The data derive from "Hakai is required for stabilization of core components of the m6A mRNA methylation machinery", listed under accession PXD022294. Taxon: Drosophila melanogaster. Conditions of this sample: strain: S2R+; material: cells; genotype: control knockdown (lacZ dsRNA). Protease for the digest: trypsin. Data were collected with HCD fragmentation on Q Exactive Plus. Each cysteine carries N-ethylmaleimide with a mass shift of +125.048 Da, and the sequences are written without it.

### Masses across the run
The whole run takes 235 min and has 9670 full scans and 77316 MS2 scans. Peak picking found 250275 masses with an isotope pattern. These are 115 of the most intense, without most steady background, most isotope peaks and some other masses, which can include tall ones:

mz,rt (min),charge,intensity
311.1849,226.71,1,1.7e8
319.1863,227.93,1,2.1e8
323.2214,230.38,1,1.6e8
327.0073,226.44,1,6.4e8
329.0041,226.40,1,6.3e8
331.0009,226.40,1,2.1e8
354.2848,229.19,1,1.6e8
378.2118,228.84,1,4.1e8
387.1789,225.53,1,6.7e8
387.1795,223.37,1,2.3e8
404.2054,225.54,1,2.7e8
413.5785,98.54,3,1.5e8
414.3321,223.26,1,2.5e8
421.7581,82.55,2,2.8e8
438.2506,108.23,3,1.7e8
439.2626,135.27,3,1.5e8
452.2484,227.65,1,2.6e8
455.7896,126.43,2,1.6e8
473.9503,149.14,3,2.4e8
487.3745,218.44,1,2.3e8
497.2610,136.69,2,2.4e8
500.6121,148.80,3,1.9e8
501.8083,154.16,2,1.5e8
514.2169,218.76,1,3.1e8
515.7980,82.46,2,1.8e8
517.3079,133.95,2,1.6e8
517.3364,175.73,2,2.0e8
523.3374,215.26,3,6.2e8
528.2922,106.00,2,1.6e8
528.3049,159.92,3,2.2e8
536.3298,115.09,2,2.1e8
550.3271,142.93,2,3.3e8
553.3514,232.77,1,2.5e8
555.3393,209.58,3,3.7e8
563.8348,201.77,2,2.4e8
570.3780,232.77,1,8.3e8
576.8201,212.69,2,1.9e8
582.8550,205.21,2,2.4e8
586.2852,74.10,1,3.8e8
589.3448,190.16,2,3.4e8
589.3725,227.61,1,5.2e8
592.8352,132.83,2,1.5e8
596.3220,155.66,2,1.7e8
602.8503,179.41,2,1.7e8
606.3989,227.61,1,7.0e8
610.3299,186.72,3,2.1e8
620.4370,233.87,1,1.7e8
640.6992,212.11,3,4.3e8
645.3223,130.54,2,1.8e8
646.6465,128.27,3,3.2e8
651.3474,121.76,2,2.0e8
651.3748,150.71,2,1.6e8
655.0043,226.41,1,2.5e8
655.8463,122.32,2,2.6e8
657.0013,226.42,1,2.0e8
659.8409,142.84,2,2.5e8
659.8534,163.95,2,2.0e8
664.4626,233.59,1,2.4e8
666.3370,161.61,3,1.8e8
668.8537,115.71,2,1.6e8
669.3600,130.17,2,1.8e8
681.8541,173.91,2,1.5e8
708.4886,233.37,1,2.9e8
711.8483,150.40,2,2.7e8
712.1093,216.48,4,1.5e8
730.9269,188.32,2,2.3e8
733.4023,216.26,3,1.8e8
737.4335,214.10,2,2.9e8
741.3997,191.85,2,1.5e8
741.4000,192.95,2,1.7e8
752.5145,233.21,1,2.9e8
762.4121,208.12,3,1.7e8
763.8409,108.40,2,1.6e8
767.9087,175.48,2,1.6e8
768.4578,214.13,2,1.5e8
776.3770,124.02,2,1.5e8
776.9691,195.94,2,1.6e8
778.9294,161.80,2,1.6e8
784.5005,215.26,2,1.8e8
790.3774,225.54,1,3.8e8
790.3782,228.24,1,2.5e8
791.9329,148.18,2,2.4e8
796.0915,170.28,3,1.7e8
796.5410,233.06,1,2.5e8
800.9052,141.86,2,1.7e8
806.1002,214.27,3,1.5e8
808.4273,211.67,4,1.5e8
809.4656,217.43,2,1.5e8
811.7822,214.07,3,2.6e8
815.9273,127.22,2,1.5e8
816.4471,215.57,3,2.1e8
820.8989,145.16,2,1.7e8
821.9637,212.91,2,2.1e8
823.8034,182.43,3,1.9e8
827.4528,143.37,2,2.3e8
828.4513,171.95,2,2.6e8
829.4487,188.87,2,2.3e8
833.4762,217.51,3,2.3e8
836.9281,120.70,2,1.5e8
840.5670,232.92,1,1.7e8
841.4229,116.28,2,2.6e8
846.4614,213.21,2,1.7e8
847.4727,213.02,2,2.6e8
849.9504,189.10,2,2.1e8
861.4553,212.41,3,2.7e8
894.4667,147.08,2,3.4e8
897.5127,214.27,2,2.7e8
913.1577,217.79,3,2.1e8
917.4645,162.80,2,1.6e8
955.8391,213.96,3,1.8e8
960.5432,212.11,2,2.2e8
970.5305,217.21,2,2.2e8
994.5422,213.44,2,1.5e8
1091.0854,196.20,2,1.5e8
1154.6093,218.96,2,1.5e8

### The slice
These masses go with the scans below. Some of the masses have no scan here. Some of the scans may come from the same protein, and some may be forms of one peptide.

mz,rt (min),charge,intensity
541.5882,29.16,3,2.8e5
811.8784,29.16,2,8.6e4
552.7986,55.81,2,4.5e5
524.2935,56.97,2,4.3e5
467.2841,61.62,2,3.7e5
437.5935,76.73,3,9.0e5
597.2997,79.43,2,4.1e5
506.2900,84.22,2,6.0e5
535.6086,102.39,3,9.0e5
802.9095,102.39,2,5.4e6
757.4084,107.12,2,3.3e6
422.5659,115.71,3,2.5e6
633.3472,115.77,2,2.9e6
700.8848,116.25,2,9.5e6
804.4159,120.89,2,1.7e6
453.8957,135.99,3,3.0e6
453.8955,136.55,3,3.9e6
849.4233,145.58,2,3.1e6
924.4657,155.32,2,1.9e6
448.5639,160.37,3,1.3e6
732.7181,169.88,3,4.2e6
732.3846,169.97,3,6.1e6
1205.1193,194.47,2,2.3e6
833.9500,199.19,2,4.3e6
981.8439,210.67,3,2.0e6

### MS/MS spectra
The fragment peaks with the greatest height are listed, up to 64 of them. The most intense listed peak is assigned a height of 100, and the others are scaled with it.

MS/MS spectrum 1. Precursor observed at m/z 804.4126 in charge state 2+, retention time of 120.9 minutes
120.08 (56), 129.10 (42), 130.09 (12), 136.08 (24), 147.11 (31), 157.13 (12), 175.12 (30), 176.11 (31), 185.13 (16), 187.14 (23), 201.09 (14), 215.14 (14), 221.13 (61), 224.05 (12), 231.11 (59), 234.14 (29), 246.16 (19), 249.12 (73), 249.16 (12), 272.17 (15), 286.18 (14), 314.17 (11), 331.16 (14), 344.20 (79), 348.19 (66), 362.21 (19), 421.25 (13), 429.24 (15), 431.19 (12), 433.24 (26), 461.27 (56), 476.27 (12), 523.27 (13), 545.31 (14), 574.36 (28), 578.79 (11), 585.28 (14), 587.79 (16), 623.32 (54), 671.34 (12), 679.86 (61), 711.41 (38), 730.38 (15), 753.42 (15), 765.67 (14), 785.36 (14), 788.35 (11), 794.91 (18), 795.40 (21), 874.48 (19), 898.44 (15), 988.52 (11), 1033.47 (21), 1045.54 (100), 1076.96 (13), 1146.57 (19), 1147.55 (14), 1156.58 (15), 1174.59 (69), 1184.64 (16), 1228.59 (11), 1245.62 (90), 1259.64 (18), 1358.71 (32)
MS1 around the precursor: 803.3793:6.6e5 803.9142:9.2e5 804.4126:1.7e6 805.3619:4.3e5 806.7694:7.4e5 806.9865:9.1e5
Possible sequences:
1. FTIAEGNYHIINSK at M+1 (prob. 0.99)
Source protein: Muscle-specific protein 300 kDa, isoform G (Msp300, M9MRJ4)
Explained peaks:
ion	m/z
immonium F	120.08
y1-H2O	129.10
y1-NH3	130.09
immonium Y	136.08
y1	147.11
int. IA-CO	157.13
int. IA	185.13
int. TI-CO	187.14
int. AE	201.09
int. TI	215.14
a2	221.13
b2-H2O	231.11
y2	234.14
b2	249.12
int. TIA	286.18
int. IAE	314.17
y3-NH3	331.16
b3-H2O	344.20
y3	348.19
b3	362.21
b4	433.24
y4	461.27
y9 2+	523.27
y5	574.36
y10-H2O 2+	578.79
y10 2+	587.79
y11 2+	623.32
y12-NH3 2+	671.34
y12 2+	679.86
y6	711.41
y13 2+	730.38
p-H2O 2+	794.91
p-NH3 2+	795.40
y7	874.48
y8	988.52
b9	1033.47
y9	1045.54
b10	1146.57
y10-H2O	1156.58
y10	1174.59
y11-NH3	1228.59
y11	1245.62
b11	1259.64
y12	1358.71

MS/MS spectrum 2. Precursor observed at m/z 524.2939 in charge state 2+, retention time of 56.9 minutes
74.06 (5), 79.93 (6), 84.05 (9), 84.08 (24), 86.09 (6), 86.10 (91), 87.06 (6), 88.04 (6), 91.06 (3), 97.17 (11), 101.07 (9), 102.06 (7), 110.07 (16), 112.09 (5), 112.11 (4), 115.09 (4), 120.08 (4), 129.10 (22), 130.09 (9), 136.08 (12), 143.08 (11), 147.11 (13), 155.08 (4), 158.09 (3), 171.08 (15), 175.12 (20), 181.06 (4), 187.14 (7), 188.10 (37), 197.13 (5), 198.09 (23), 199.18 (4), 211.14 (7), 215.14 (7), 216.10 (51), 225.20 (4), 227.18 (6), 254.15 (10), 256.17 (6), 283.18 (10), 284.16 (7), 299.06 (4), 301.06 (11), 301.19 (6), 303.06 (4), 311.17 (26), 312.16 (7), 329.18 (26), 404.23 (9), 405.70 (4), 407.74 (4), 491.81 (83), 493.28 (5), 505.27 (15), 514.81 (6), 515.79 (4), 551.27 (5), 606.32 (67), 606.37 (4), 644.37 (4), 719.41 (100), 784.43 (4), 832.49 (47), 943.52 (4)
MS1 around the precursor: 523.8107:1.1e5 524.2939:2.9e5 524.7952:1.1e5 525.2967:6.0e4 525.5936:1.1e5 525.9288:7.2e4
Possible sequences:
1. NTILTTTQR (prob. 0.99)
Source protein: Muscle-specific protein 300 kDa, isoform G (Msp300, M9MRJ4)
Explained peaks:
ion	m/z
immonium T	74.06
immonium Q-NH3	84.05
immonium L/I	86.10
a1	87.06
immonium Q	101.07
immonium R-NH3	112.09
y1-NH3	158.09
y1	175.12
int. TI-CO	187.14
a2	188.10
int. TI-H2O	197.13
b2-H2O	198.09
int. IL-CO	199.18
int. TI	215.14
b2	216.10
int. IL	227.18
a3	301.19
b3-H2O	311.17
b3-NH3	312.16
b3	329.18
y3	404.23
y7-H2O 2+	407.74
y4	505.27
y5	606.32
y6	719.41
y7	832.49

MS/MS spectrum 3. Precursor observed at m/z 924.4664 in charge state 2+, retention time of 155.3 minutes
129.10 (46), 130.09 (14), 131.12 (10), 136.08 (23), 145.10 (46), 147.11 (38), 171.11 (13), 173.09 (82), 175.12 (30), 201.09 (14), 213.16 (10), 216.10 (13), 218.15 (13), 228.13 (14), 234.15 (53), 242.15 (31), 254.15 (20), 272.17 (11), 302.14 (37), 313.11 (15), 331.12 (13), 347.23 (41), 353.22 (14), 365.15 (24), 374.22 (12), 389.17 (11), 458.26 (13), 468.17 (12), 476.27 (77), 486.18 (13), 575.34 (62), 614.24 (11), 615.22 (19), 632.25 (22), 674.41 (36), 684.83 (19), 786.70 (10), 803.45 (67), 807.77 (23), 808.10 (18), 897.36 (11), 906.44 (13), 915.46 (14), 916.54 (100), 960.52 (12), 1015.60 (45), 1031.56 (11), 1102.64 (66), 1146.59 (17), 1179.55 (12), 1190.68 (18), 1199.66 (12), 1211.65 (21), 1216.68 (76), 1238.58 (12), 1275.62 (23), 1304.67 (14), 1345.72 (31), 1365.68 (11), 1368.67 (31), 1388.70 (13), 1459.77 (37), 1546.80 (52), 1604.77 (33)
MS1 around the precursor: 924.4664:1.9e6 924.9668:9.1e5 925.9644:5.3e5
Possible sequences:
1. TAESNENSVIEVVELSK (prob. 0.99)
Source protein: Muscle-specific protein 300 kDa, isoform G (Msp300, M9MRJ4)
Explained peaks:
ion	m/z
y1-H2O	129.10
y1-NH3	130.09
a2	145.10
y1	147.11
b2	173.09
int. AE	201.09
int. VI	213.16
y2	234.15
b3	302.14
int. ESN-H2O	313.11
int. ESN	331.12
y3	347.23
b4	389.17
y4-H2O	458.26
y4	476.27
b5-NH3	486.18
y5	575.34
b6-H2O	614.24
b6-NH3	615.22
b6	632.25
y6	674.41
y7	803.45
p-H2O 2+	915.46
y8	916.54
y9	1015.60
y10	1102.64
y11-NH3	1199.66
y11	1216.68
y12	1345.72
y13	1459.77
y14	1546.80

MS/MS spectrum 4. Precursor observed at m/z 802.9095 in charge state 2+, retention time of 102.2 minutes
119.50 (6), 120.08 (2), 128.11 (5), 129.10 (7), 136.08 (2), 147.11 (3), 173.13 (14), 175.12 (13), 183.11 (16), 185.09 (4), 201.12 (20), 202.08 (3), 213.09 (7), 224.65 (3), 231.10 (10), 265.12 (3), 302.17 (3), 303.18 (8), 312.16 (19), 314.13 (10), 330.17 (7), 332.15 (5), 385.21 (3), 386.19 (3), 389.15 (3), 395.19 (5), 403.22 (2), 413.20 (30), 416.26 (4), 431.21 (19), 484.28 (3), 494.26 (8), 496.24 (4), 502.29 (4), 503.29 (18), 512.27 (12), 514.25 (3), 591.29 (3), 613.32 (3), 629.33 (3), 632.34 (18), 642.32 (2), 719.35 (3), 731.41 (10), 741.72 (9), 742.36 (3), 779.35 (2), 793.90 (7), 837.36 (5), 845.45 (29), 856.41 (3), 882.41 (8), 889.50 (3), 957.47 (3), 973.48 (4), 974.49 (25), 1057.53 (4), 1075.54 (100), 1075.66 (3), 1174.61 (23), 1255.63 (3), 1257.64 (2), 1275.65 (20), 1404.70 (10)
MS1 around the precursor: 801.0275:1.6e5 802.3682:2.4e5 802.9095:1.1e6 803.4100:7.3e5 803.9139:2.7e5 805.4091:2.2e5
Possible sequences:
1. VTETVTENVESLQR (prob. 0.99)
Source protein: Muscle-specific protein 300 kDa, isoform G (Msp300, M9MRJ4)
Explained peaks:
ion	m/z
a2	173.13
y1	175.12
b2-H2O	183.11
b2	201.12
int. TE-H2O	213.09
int. TE	231.10
a3	302.17
y2	303.18
b3-H2O	312.16
int. TET-H2O	314.13
b3	330.17
int. TET	332.15
a4	403.22
b4-H2O	413.20
y3	416.26
b4	431.21
y4	503.29
b5-H2O	512.27
b6-H2O	613.32
y11-H2O 2+	629.33
y5	632.34
y6	731.41
b7-H2O	742.36
p-H2O 2+	793.90
y7	845.45
b8-H2O	856.41
y8-NH3	957.47
b9	973.48
y8	974.49
y9-H2O	1057.53
y9	1075.54
y10	1174.61
y11-H2O	1257.64
y11	1275.65
y12	1404.70

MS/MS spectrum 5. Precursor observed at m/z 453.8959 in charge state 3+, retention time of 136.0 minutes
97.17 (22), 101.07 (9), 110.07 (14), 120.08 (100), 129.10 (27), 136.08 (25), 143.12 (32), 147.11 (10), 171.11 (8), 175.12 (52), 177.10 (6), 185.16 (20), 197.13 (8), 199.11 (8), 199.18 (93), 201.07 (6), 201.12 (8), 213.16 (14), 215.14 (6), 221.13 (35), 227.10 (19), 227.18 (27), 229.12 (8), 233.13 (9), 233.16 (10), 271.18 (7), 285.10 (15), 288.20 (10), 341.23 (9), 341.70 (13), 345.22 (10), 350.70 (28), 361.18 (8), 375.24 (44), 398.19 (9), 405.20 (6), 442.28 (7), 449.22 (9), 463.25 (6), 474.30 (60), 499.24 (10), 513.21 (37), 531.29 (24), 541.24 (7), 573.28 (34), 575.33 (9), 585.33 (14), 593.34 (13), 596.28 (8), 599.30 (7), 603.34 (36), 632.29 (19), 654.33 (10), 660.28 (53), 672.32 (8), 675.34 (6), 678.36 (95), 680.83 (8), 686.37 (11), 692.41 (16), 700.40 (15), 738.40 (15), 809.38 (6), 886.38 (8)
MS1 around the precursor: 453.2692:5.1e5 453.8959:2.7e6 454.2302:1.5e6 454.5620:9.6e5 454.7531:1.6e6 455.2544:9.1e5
Possible sequences:
1. M[Oxidation]HLDFPEVSLR (prob. 0.99)
Source protein: Muscle-specific protein 300 kDa, isoform G (Msp300, M9MRJ4)
Explained peaks:
ion	m/z
immonium H	110.07
immonium F	120.08
y1	175.12
int. PE-CO	199.11
int. SL	201.12
int. PE	227.10
int. LD	229.12
y2-NH3	271.18
b2	285.10
y2	288.20
y6-H2O 2+	341.70
y6 2+	350.70
y3	375.24
b3	398.19
b4-CH4SO	449.22
y4	474.30
b4	513.21
y5-H2O	585.33
b5-CH4SO	596.28
y5	603.34
a5	632.29
b5	660.28
y6	700.40
b7	886.38

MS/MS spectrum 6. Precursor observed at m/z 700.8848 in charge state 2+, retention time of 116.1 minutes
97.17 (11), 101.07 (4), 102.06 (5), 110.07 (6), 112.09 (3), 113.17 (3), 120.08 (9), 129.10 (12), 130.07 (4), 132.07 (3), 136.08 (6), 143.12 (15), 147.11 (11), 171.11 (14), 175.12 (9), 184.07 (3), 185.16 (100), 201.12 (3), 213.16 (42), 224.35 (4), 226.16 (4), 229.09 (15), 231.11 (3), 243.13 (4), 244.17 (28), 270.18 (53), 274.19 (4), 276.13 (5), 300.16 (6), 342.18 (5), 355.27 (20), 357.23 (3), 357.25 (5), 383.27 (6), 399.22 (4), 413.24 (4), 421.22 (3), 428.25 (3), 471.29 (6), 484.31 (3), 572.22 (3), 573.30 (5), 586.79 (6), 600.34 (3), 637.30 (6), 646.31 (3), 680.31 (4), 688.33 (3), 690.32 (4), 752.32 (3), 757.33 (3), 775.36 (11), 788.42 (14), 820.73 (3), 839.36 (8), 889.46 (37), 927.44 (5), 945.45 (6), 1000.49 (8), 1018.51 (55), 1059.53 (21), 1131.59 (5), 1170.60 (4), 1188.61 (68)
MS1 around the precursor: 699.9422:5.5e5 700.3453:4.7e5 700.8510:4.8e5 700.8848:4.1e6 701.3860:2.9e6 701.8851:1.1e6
Possible sequences:
1. VIGIETSTENLPK (prob. 0.99)
Source protein: Muscle-specific protein 300 kDa, isoform G (Msp300, M9MRJ4)
Explained peaks:
ion	m/z
immonium E	102.06
y1-H2O	129.10
int. IG-CO	143.12
y1	147.11
int. IG	171.11
a2	185.16
b2	213.16
y2-H2O	226.16
int. IE	243.13
y2	244.17
b3	270.18
int. GIE	300.16
a4	355.27
y3	357.25
b4	383.27
int. IGIE	413.24
y4	471.29
y5	600.34
y7	788.42
y8	889.46
y9-H2O	1000.49
y9	1018.51
y10	1131.59
y11-H2O	1170.60
y11	1188.61

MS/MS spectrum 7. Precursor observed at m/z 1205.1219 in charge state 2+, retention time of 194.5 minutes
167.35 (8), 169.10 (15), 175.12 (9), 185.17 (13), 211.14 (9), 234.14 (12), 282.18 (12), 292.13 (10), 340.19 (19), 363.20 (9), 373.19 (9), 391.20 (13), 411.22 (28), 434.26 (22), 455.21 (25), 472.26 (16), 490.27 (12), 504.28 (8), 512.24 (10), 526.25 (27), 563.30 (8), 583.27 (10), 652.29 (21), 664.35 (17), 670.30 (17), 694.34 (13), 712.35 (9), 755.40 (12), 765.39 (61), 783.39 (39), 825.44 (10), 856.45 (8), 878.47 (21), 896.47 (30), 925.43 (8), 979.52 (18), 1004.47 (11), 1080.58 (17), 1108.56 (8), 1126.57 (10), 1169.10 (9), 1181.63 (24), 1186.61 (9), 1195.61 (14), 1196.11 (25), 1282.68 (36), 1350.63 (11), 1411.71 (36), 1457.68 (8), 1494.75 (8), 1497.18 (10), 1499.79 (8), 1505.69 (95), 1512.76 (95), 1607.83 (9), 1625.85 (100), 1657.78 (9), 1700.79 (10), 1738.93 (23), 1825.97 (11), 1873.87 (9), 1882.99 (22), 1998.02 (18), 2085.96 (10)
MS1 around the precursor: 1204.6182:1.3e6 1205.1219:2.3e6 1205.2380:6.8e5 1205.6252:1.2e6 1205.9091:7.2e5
Possible sequences:
1. APLEDGSIITETTTTITTESLSK at M+1 (prob. 0.99)
Source protein: Muscle-specific protein 300 kDa, isoform G (Msp300, M9MRJ4)
Explained peaks:
ion	m/z
b2	169.10
int. PL	211.14
y2	234.14
b3	282.18
int. PLE	340.19
b4	411.22
y4	434.26
int. PLED	455.21
int. PLEDG	512.24
b5	526.25
y5	563.30
b6	583.27
b7-H2O	652.29
y6	664.35
b7	670.30
a8	755.40
b8	783.39
b9	896.47
y10	1080.58
b11-H2O	1108.56
b11	1126.57
y22 2+	1169.10
y11	1181.63
p-H2O 2+	1195.61
p-NH3 2+	1196.11
y12	1282.68
y13	1411.71
y14-H2O	1494.75
y14	1512.76
y15-H2O	1607.83
y15	1625.85
y16	1738.93
y17	1825.97
y18	1882.99
y19	1998.02

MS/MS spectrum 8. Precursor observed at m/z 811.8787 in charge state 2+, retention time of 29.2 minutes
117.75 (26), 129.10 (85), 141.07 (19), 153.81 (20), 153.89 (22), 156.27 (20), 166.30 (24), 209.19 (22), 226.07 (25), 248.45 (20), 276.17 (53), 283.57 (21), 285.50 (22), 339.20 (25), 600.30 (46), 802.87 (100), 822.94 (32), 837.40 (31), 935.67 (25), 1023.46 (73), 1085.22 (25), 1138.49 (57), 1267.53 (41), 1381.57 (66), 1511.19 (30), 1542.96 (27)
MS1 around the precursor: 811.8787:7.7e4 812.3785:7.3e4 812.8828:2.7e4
Possible sequences:
1. KLNEDGETTTEETR (prob. 0.90)
Source protein: Muscle-specific protein 300 kDa, isoform G (Msp300, M9MRJ4)
Explained peaks:
ion	m/z
y2	276.17
b3-NH3	339.20
b5	600.30
p-H2O 2+	802.87
y7	837.40
y9	1023.46
y10	1138.49
y11	1267.53
y12	1381.57

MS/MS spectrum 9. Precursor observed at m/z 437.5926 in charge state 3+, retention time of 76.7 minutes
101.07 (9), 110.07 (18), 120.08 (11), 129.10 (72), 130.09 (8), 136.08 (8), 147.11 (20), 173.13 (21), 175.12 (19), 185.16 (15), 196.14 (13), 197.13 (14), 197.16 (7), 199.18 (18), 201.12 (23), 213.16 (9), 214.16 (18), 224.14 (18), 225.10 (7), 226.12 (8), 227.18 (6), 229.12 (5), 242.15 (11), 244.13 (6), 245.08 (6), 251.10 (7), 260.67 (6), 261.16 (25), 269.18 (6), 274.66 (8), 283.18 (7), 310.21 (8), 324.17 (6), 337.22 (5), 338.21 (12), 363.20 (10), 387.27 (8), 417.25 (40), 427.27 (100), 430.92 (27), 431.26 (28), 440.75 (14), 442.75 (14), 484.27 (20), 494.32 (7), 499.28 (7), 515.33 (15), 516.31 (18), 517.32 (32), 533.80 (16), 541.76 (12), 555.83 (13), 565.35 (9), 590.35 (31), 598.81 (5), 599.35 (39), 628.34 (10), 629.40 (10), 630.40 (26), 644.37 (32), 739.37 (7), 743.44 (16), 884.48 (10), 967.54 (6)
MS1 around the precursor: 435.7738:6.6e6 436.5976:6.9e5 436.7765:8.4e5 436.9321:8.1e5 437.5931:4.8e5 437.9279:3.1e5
Possible sequences:
1. ISLITHEEKLK (prob. 0.80)
2. anything else (prob. 0.20)
Source protein: Muscle-specific protein 300 kDa, isoform G (Msp300, M9MRJ4), if the peptide is right
Explained peaks:
ion	m/z
immonium H	110.07
y1-H2O	129.10
y1-NH3	130.09
y1	147.11
a2	173.13
b2	201.12
y7 2+	442.75
y8 2+	499.28
y9 2+	555.83
y10-H2O 2+	590.35
y10 2+	599.35
y7	884.48
Looks chimeric with: KLVSHVEQLVR, 3+, precursor 436.60. Ions: y1 175.12, y3 387.27, y4 515.33, b5 565.35, y5 644.37, y6 743.44, y8 967.54

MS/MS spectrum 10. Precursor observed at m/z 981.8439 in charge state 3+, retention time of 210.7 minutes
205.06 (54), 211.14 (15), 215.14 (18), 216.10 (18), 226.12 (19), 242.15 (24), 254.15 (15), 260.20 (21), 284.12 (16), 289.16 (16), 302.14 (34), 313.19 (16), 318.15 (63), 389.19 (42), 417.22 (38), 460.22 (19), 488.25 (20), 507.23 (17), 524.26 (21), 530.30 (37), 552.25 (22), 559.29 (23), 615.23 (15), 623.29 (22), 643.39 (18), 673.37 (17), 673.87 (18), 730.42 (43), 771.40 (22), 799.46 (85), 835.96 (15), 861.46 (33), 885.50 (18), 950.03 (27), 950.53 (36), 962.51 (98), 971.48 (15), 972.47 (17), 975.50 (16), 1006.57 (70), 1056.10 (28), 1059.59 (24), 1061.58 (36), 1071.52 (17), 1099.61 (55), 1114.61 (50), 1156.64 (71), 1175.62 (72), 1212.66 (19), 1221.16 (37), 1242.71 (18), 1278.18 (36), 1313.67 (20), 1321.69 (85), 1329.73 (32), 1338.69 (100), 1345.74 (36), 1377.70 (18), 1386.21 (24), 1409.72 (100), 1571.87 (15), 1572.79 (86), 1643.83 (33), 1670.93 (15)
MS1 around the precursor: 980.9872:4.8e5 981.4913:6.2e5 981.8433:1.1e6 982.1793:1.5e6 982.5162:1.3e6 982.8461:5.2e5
Against scan 3, the neutral mass is about 1095.59 Da heavier. Recurring here: scan 3's b3. Moved by the same mass: that scan's y1 to 1242.71 (y11 here), y2 to 1329.73 (y12 here), y4 to 1571.87 (y14 here), y5 to 1670.93 (y15 here).
Possible sequences:
1. TAESNENSVIEVVELSKSEVPEAIELK (prob. 0.99)
Source protein: Muscle-specific protein 300 kDa, isoform G (Msp300, M9MRJ4)
Explained peaks:
ion	m/z
y2	260.20
b3-H2O	284.12
b3	302.14
b6-NH3	615.23
y7	799.46
y15 2+	835.96
y16 2+	885.50
y17 2+	950.03
y17 2+ iso1	950.53
y18 2+	1006.57
y19 2+	1056.10
y20 2+	1099.61
y10	1114.61
y21 2+	1156.64
y22-NH3 2+	1212.66
y22 2+	1221.16
y11	1242.71
y23 2+	1278.18
y24 2+	1321.69
y12	1329.73
y25-NH3 2+	1377.70
y25 2+	1386.21
y14	1571.87
y15	1670.93

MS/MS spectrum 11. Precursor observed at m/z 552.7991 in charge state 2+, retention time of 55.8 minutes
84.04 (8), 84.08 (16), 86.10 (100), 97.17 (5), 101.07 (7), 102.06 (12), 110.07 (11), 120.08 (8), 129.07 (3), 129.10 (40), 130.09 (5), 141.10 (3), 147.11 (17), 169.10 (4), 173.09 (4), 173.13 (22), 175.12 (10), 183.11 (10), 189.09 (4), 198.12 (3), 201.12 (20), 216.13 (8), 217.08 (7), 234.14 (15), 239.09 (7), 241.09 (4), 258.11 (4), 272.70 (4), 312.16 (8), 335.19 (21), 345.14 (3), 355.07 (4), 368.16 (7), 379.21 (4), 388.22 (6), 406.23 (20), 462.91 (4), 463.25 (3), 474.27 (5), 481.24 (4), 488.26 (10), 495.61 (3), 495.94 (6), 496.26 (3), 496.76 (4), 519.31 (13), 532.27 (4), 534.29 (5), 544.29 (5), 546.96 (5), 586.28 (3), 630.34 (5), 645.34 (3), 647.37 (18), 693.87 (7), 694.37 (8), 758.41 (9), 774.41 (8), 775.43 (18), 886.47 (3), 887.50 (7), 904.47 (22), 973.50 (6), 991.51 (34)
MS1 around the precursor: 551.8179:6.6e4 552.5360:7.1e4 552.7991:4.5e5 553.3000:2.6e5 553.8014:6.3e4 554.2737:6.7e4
Possible sequences:
1. LSEQQLATSK (prob. 0.99)
Source protein: Muscle-specific protein 300 kDa, isoform G (Msp300, M9MRJ4)
Explained peaks:
ion	m/z
immonium E-H2O	84.04
immonium K-NH3	84.08
immonium L/I	86.10
immonium Q	101.07
immonium E	102.06
y1-H2O	129.10
y1-NH3	130.09
y1	147.11
int. AT	173.09
a2	173.13
b2-H2O	183.11
int. TS	189.09
b2	201.12
y2-H2O	216.13
int. SE	217.08
y2	234.14
int. EQ	258.11
b3-H2O	312.16
y3	335.19
int. SEQ	345.14
y7-H2O 2+	379.21
y7 2+	388.22
y4	406.23
y9 2+	496.26
y9 2+ iso1	496.76
y5	519.31
p-NH3 2+	544.29
b5	586.28
y6-NH3	630.34
y6	647.37
y7-NH3	758.41
y7	775.43
y8-H2O	886.47
y8	904.47
y9-H2O	973.50
y9	991.51

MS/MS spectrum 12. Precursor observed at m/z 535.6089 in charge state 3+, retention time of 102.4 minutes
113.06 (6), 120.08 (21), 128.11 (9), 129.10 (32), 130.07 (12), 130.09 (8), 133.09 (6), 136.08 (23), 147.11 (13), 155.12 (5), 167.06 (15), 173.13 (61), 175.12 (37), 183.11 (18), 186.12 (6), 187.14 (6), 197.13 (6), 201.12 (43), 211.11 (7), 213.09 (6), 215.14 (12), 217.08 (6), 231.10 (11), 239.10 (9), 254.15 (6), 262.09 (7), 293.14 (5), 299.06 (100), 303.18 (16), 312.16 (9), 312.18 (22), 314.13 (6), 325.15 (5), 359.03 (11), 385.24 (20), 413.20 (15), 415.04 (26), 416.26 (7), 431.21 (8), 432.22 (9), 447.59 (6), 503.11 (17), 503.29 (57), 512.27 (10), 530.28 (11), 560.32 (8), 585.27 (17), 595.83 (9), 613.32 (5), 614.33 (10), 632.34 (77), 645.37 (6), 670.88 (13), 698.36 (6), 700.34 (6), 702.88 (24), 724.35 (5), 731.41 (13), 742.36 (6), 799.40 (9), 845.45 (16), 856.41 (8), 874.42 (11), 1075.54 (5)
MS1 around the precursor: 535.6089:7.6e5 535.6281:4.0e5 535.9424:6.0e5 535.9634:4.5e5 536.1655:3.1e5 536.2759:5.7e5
Same neutral mass as scan 4, in a different charge state and at about the same time. The peaks in common include scan 4's y1, y2, y3, y4, y5, y6, y7 and y9.
Possible sequences:
1. VTETVTENVESLQR (prob. 0.99)
Source protein: Muscle-specific protein 300 kDa, isoform G (Msp300, M9MRJ4)
Explained peaks:
ion	m/z
a2	173.13
y1	175.12
b2-H2O	183.11
b2	201.12
int. TE-H2O	213.09
int. ES	217.08
int. TE	231.10
y2	303.18
b3-H2O	312.16
b4-H2O	413.20
y3	416.26
b4	431.21
y4	503.29
b5-H2O	512.27
b5	530.28
b6-H2O	613.32
y5-H2O	614.33
y5	632.34
y6	731.41
b7-H2O	742.36
y7	845.45
b8-H2O	856.41
b8	874.42
y9	1075.54

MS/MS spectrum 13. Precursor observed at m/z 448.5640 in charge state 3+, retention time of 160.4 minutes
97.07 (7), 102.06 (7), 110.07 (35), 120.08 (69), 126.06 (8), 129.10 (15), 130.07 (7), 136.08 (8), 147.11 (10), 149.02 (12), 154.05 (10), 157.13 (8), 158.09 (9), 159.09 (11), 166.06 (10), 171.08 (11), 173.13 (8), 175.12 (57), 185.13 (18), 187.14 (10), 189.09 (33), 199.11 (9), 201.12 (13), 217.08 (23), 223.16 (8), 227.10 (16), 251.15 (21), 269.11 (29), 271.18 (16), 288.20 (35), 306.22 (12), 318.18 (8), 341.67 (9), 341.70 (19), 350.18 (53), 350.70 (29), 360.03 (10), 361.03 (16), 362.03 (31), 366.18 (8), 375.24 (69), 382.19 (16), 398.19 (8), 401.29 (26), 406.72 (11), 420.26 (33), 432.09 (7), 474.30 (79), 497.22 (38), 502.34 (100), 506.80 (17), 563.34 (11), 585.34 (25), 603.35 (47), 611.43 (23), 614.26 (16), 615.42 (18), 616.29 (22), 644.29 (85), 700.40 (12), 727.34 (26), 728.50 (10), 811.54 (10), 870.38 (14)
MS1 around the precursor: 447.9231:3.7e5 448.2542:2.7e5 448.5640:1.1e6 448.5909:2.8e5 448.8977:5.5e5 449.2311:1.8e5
Against scan 5, this peptide measures about 16.00 Da lighter. Shared peaks include scan 5's y1, y2, y3, y4, y5, y6 and y6 2+. Shifted by that mass: that scan's b2 to 269.11, b3 to 382.19, b4 to 497.22, b5 to 644.29, b7 to 870.38.
Possible sequences:
1. MHLDFPEVSLR (prob. 0.99)
Source protein: Muscle-specific protein 300 kDa, isoform G (Msp300, M9MRJ4)
Explained peaks:
ion	m/z
immonium E	102.06
immonium H	110.07
immonium F	120.08
y1-NH3	158.09
int. SL-CO	173.13
y1	175.12
int. PE-CO	199.11
int. SL	201.12
int. HL-CO	223.16
int. PE	227.10
int. HL	251.15
b2	269.11
y2-NH3	271.18
y2	288.20
y6-H2O 2+	341.70
y6 2+	350.70
int. HLD	366.18
y3	375.24
b3	382.19
y4	474.30
b4	497.22
y5-H2O	585.34
y5	603.35
a5	616.29
b5	644.29
y6	700.40
b7	870.38

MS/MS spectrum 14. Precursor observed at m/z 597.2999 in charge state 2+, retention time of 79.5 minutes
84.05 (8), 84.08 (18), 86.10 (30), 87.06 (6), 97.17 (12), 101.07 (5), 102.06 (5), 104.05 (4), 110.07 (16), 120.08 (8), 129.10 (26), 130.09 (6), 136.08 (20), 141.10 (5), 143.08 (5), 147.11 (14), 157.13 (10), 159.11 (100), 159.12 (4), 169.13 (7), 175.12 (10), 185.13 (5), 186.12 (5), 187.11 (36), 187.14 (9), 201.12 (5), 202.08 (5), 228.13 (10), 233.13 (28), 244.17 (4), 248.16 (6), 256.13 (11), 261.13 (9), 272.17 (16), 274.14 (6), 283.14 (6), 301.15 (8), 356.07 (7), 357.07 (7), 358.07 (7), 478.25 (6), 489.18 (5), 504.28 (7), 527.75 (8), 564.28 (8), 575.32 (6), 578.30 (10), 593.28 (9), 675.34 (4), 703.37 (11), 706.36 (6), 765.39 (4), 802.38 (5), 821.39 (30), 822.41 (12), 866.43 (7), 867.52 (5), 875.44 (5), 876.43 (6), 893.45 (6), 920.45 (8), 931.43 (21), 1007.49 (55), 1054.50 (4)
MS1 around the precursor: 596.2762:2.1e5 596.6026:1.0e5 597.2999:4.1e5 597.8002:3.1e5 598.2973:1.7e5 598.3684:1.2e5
Possible sequences:
1. SVSVDIDTETK (prob. 0.99)
Source protein: Muscle-specific protein 300 kDa, isoform G (Msp300, M9MRJ4)
Explained peaks:
ion	m/z
immonium E-H2O	84.05
immonium K-NH3	84.08
immonium L/I	86.10
immonium E	102.06
y1-H2O	129.10
y1-NH3	130.09
y1	147.11
a2	159.11
b2	187.11
y2	248.16
b3-H2O	256.13
b3	274.14
y4	478.25
y5	593.28
y6	706.36
y7	821.39
y8	920.45
y9	1007.49

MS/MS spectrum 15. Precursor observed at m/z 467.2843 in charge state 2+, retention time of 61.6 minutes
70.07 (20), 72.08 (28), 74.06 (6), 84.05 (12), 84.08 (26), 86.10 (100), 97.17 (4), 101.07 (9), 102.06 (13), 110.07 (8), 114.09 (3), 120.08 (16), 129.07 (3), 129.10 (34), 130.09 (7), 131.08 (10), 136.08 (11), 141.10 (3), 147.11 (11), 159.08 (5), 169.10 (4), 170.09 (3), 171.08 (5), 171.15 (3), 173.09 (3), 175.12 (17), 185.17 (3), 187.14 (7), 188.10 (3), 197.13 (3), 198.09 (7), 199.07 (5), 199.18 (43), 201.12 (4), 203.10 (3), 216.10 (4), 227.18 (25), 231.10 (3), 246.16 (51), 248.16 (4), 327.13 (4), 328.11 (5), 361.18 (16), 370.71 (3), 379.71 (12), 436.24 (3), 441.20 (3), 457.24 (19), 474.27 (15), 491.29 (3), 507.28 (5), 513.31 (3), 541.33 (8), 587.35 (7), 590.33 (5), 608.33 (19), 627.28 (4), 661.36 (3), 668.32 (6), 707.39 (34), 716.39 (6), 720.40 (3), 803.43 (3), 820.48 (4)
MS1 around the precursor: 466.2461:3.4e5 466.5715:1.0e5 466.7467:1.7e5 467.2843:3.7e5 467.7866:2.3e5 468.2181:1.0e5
Possible sequences:
1. LLVTATSTK (prob. 0.99)
Source protein: Muscle-specific protein 300 kDa, isoform G (Msp300, M9MRJ4)
Explained peaks:
ion	m/z
immonium V	72.08
immonium T	74.06
immonium K-NH3	84.08
immonium L/I	86.10
y1-H2O	129.10
y1-NH3	130.09
y1	147.11
a2	199.18
b2	227.18
y2	248.16
y4	436.24
y5	507.28
y6	608.33
y7	707.39
y8	820.48
Looks chimeric with: QSELLDAR, 2+, precursor 466.25. Ions: y1 175.12, b2 216.10, y2 246.16, y3 361.18, y4 474.27, y5 587.35, y6 716.39, y7 803.43

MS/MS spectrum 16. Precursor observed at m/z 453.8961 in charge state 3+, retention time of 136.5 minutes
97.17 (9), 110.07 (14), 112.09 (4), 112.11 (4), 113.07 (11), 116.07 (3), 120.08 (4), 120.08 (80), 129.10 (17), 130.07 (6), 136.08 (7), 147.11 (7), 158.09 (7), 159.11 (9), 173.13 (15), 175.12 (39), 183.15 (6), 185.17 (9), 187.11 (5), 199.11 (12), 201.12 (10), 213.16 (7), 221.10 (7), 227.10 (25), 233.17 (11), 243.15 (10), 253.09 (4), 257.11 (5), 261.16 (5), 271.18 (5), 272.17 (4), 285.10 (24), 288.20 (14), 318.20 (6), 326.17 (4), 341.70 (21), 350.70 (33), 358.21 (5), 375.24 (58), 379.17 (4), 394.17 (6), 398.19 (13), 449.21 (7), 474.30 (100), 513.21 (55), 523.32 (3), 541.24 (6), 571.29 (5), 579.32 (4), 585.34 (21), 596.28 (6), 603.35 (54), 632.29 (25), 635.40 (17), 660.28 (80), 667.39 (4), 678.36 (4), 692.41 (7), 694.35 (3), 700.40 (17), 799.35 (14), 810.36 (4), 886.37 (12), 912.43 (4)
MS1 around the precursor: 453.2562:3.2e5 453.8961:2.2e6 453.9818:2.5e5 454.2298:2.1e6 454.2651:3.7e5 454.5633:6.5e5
The same precursor as scan 5 and at about the same time. The peaks in common include that scan's b7, y1, y2, y3, y4, y5, y6 and y6 2+.
Possible sequences:
1. M[Oxidation]HLDFPEVSLR (prob. 0.99)
Source protein: Muscle-specific protein 300 kDa, isoform G (Msp300, M9MRJ4)
Explained peaks:
ion	m/z
immonium H	110.07
immonium R-NH3	112.09
immonium F	120.08
y1-NH3	158.09
int. VS-CO	159.11
int. SL-CO	173.13
y1	175.12
int. VS	187.11
int. PE-CO	199.11
int. SL	201.12
b2-CH4SO	221.10
int. PE	227.10
b4 2+	257.11
y2-NH3	271.18
b2	285.10
y2	288.20
int. PEV	326.17
y6-H2O 2+	341.70
y6 2+	350.70
y3-NH3	358.21
y3	375.24
b6 2+	379.17
b3	398.19
b4-CH4SO	449.21
y4	474.30
b4	513.21
y5-H2O	585.34
b5-CH4SO	596.28
y5	603.35
a5	632.29
b5	660.28
y6	700.40
b7	886.37

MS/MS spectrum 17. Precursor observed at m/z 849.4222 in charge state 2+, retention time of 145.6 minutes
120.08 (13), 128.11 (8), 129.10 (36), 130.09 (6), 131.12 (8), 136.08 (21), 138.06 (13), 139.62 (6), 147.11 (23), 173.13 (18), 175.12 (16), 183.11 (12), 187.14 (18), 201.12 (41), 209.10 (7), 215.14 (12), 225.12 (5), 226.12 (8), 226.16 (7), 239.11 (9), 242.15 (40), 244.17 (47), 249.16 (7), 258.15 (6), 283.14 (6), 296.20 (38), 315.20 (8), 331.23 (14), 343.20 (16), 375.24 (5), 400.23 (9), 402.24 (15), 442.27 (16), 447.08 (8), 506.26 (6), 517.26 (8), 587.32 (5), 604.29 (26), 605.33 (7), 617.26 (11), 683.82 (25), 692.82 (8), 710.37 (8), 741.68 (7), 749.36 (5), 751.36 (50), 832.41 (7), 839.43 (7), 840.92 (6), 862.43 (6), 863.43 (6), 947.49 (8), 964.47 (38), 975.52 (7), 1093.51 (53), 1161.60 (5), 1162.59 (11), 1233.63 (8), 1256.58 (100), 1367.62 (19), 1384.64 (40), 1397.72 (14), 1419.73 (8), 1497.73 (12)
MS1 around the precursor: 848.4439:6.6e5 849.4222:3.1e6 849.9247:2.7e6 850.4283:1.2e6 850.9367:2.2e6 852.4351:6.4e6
Possible sequences:
1. VTIQYENVFSDSAPK (prob. 0.99)
Source protein: Muscle-specific protein 300 kDa, isoform G (Msp300, M9MRJ4)
Explained peaks:
ion	m/z
immonium F	120.08
y1-H2O	129.10
y1-NH3	130.09
immonium Y	136.08
y1	147.11
a2	173.13
b2-H2O	183.11
int. TI-CO	187.14
b2	201.12
int. TI	215.14
y2-H2O	226.16
int. IQ	242.15
y2	244.17
b3-H2O	296.20
y3	315.20
int. TIQ	343.20
y4	402.24
b4	442.27
int. TIQY	506.26
y5	517.26
b5-H2O	587.32
y6	604.29
b5	605.33
y12-H2O 2+	683.82
y12 2+	692.82
y13 2+	749.36
y7	751.36
y8-H2O	832.41
p-NH3 2+	840.92
b8	947.49
y9	964.47
y10	1093.51
y11	1256.58
y12-NH3	1367.62
y12	1384.64
y13	1497.73
Looks chimeric with: IYSVAWLKDEDISR, 2+, precursor 847.94. Ions: y1 175.12, y3 375.24, y7 862.43, y8 975.52, y9 1161.60

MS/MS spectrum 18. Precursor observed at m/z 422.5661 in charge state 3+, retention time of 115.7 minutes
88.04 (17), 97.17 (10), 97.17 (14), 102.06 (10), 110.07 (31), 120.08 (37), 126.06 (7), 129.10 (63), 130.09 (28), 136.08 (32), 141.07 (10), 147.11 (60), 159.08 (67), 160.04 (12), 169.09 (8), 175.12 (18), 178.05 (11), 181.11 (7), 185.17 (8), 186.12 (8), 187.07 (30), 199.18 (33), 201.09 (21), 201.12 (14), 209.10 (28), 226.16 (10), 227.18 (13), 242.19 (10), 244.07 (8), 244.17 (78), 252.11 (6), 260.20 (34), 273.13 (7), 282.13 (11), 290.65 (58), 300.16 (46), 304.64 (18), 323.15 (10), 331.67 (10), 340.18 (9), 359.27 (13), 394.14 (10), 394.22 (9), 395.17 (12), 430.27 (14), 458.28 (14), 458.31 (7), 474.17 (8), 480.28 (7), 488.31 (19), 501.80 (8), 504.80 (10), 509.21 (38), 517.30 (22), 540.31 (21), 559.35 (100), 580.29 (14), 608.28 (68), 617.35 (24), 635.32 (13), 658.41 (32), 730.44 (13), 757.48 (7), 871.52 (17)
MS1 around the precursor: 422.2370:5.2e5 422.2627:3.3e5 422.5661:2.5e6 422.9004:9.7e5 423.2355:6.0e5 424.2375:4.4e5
Possible sequences:
1. DAAHNVVAEVIK (prob. 0.99)
Source protein: Muscle-specific protein 300 kDa, isoform G (Msp300, M9MRJ4)
Explained peaks:
ion	m/z
a1	88.04
immonium E	102.06
immonium H	110.07
y1-H2O	129.10
y1-NH3	130.09
y1	147.11
a2	159.08
int. AH-CO	181.11
b2	187.07
int. AE	201.09
int. AH	209.10
y2-H2O	242.19
int. HN	252.11
y2	260.20
int. VAE	300.16
b6 2+	304.64
int. AHN	323.15
y3	359.27
b4	395.17
y4	488.31
y9 2+	504.80
b5	509.21
y10 2+	540.31
y5	559.35
a6	580.29
b6	608.28
y6	658.41
y7	757.48
y8	871.52

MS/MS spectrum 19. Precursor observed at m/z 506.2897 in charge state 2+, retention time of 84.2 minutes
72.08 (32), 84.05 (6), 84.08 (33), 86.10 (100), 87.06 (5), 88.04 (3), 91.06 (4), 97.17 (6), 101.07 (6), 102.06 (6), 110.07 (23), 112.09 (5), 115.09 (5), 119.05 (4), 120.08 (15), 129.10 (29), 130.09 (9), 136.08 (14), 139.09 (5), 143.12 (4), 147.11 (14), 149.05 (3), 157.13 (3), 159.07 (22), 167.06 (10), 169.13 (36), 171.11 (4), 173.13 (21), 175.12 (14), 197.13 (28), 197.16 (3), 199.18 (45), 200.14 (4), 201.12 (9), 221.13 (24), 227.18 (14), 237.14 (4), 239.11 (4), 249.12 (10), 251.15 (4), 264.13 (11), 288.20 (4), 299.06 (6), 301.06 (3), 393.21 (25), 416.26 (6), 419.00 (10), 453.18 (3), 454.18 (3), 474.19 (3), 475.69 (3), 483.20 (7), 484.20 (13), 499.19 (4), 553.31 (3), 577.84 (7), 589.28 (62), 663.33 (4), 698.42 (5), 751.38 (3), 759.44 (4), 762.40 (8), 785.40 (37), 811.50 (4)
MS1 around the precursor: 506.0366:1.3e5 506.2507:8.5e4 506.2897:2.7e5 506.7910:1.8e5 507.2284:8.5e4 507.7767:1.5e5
Possible sequences: unidentified

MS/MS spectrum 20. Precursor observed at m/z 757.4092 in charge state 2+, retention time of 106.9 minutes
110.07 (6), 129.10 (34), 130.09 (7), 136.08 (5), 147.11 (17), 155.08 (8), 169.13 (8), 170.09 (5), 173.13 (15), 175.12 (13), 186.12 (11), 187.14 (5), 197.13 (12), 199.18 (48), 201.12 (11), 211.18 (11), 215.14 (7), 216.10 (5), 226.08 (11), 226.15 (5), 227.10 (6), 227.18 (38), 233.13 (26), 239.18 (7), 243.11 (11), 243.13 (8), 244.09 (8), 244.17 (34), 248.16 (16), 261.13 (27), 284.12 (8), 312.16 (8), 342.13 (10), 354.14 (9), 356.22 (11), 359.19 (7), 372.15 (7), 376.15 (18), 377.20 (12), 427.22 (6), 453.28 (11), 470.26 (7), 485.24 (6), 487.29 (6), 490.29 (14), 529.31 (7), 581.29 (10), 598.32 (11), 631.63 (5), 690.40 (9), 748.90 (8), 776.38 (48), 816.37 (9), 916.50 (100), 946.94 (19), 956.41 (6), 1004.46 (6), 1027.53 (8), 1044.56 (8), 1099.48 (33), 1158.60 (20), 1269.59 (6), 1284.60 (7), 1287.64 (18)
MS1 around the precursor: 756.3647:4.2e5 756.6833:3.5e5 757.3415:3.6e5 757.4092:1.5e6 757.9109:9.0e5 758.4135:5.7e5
Possible sequences:
1. LLENQPETVIETK (prob. 0.99)
Source protein: Muscle-specific protein 300 kDa, isoform G (Msp300, M9MRJ4)
Explained peaks:
ion	m/z
y1-H2O	129.10
y1-NH3	130.09
y1	147.11
int. TV-CO	173.13
a2	199.18
int. TV	201.12
int. LE-CO	215.14
int. EN-CO	216.10
int. EN-H2O	226.08
int. PE	227.10
b2	227.18
int. NQ	243.11
int. LE	243.13
int. EN	244.09
y2	248.16
int. ENQ-H2O	354.14
b3	356.22
y3-H2O	359.19
int. ENQ	372.15
y3	377.20
int. PETV	427.22
b4	470.26
int. LENQ	485.24
y4	490.29
b5-NH3	581.29
b5	598.32
y6	690.40
p-NH3 2+	748.90
y8	916.50
y9-NH3	1027.53
y9	1044.56
y10	1158.60
y11	1287.64

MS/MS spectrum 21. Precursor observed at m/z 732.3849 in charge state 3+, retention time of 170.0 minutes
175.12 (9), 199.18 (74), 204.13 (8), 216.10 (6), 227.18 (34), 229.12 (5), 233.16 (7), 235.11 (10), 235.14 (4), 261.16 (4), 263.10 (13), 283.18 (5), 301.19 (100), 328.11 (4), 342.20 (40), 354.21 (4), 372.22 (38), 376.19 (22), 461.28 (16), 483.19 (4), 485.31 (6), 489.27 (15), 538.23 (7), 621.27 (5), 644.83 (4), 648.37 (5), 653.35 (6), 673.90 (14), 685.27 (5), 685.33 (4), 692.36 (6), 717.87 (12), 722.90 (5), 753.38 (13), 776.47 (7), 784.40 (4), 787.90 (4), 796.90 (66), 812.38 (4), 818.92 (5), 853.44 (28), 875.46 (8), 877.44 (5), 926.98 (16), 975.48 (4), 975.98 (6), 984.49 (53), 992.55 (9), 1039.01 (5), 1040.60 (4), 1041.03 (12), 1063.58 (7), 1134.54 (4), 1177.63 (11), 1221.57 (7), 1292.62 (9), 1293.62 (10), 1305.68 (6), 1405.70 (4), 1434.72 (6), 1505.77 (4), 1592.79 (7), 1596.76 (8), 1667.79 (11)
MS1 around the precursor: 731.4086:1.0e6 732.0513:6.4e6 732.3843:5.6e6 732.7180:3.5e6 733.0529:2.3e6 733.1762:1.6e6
Possible sequences:
1. ILDFISAEQNATDKYIAPGK at M+1 (prob. 0.99)
Source protein: Muscle-specific protein 300 kDa, isoform G (Msp300, M9MRJ4)
Explained peaks:
ion	m/z
a2	199.18
y2	204.13
b2	227.18
int. LD	229.12
int. FI-CO	233.16
int. DF-CO	235.11
int. FI	261.16
int. DF	263.10
y3-H2O	283.18
y3	301.19
b3	342.20
y4-H2O	354.21
y4	372.22
int. LDF	376.19
a4	461.28
y5	485.31
b4	489.27
y12-NH3 2+	644.83
y6	648.37
y12 2+	653.35
y13 2+	717.87
y14 2+	753.38
y7	776.47
y15-H2O 2+	787.90
y15 2+	796.90
y16 2+	853.44
y17 2+	926.98
y18-H2O 2+	975.48
y18-NH3 2+	975.98
y18 2+	984.49
y9	992.55
y19 2+	1041.03
y10	1063.58
y11	1177.63
y12	1305.68
y13	1434.72
y14	1505.77
y15	1592.79

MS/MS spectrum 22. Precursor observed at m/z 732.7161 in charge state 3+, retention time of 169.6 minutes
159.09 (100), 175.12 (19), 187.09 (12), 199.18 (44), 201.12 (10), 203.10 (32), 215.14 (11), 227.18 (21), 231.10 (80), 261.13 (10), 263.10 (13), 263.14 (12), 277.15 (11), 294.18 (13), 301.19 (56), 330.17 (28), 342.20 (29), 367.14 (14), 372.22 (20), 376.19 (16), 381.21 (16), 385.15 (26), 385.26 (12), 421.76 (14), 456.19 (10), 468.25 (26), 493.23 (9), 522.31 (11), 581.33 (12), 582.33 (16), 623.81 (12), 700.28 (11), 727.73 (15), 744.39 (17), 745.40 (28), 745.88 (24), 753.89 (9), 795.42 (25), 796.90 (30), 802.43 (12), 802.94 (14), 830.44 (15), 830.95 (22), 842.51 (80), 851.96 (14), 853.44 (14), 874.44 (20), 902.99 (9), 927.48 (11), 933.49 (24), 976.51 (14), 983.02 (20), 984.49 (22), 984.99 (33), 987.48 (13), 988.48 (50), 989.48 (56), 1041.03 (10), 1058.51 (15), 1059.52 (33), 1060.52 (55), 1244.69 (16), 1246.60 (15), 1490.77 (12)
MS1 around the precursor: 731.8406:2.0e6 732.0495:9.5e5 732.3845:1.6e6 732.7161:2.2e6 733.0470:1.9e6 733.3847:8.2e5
Possible sequences:
1. ILDFISAEQNATDKYIAPGK at M+2 (prob. 0.80)
2. anything else (prob. 0.20)
Source protein: Muscle-specific protein 300 kDa, isoform G (Msp300, M9MRJ4), if the peptide is right
Explained peaks:
ion	m/z
a2	199.18
b2	227.18
y3	301.19
b3	342.20
y4	372.22
y15 2+	796.90
y16 2+	853.44
y18 2+	984.49
y18 2+ iso1	984.99
y19 2+	1041.03

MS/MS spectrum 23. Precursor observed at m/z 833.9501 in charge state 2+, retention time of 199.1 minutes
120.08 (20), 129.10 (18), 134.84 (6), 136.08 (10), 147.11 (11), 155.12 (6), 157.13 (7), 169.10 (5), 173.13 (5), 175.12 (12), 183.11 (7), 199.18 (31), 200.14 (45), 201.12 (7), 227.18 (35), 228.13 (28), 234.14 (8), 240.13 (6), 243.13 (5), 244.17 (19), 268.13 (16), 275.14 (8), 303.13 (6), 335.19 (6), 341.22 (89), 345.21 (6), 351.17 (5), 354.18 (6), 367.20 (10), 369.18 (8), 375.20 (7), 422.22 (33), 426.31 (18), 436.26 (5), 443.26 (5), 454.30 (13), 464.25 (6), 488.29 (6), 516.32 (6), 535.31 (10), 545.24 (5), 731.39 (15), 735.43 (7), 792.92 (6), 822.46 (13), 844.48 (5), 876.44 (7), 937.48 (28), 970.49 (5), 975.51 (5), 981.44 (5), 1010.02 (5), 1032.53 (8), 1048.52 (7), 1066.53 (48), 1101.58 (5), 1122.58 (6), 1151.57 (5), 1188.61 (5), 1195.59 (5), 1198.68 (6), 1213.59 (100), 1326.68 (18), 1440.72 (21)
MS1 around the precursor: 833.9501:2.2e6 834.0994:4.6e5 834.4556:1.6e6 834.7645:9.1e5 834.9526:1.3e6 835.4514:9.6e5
Possible sequences:
1. LLNIFEDSSLISTSK (prob. 0.99)
Source protein: Muscle-specific protein 300 kDa, isoform G (Msp300, M9MRJ4)
Explained peaks:
ion	m/z
immonium F	120.08
y1-H2O	129.10
y1	147.11
int. SL-CO	173.13
int. SL-H2O	183.11
a2	199.18
int. LN-CO	200.14
int. SL	201.12
b2	227.18
int. LN	228.13
y2	234.14
y3	335.19
b3	341.22
int. NIF	375.20
y4	422.22
a4	426.31
b4	454.30
int. LNIF	488.29
y5	535.31
y7	735.43
y8	822.46
y9	937.48
y10-H2O	1048.52
y10	1066.53
y11-H2O	1195.59
y11	1213.59
y12	1326.68
y13	1440.72

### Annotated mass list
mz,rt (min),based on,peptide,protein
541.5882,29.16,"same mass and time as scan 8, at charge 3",KLNEDGETTTEETR,Msp300
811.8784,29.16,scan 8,KLNEDGETTTEETR,Msp300
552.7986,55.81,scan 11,LSEQQLATSK,Msp300
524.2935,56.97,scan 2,NTILTTTQR,Msp300
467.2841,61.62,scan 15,LLVTATSTK,Msp300
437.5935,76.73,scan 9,ISLITHEEKLK (uncertain),"Msp300, if the peptide is right"
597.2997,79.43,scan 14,SVSVDIDTETK,Msp300
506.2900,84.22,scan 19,unknown,-
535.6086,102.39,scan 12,VTETVTENVESLQR,Msp300
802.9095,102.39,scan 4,VTETVTENVESLQR,Msp300
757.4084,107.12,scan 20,LLENQPETVIETK,Msp300
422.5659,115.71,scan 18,DAAHNVVAEVIK,Msp300
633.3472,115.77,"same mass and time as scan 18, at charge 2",DAAHNVVAEVIK,Msp300
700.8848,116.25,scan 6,VIGIETSTENLPK,Msp300
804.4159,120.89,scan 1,FTIAEGNYHIINSK at M+1,Msp300
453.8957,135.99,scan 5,M[Oxidation]HLDFPEVSLR,Msp300
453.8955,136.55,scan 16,M[Oxidation]HLDFPEVSLR,Msp300
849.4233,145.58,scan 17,VTIQYENVFSDSAPK,Msp300
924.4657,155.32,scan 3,TAESNENSVIEVVELSK,Msp300
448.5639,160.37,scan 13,MHLDFPEVSLR,Msp300
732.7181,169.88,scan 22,ILDFISAEQNATDKYIAPGK at M+2 (uncertain),"Msp300, if the peptide is right"
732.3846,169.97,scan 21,ILDFISAEQNATDKYIAPGK at M+1,Msp300
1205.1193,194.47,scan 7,APLEDGSIITETTTTITTESLSK at M+1,Msp300
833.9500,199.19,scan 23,LLNIFEDSSLISTSK,Msp300
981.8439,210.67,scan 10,TAESNENSVIEVVELSKSEVPEAIELK,Msp300

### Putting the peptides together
- Scans 1, 2, 3, 4, 5, 6, 7, 8, 10, 11, 12, 13, 14, 15, 16, 17, 18, 20, 21 and 23: 17 peptides of Muscle-specific protein 300 kDa, isoform G (Msp300, M9MRJ4). These scans cover residues 1508-1522, 1697-1708, 1759-1771, 2052-2060, 2071-2090, 2187-2200, 2320-2342, 2362-2370, 2416-2467, 2607-2621, 2716-2729, 2749-2759 and 2864-2886 of its 13540 residues. Scans 9 and 22 may belong here too.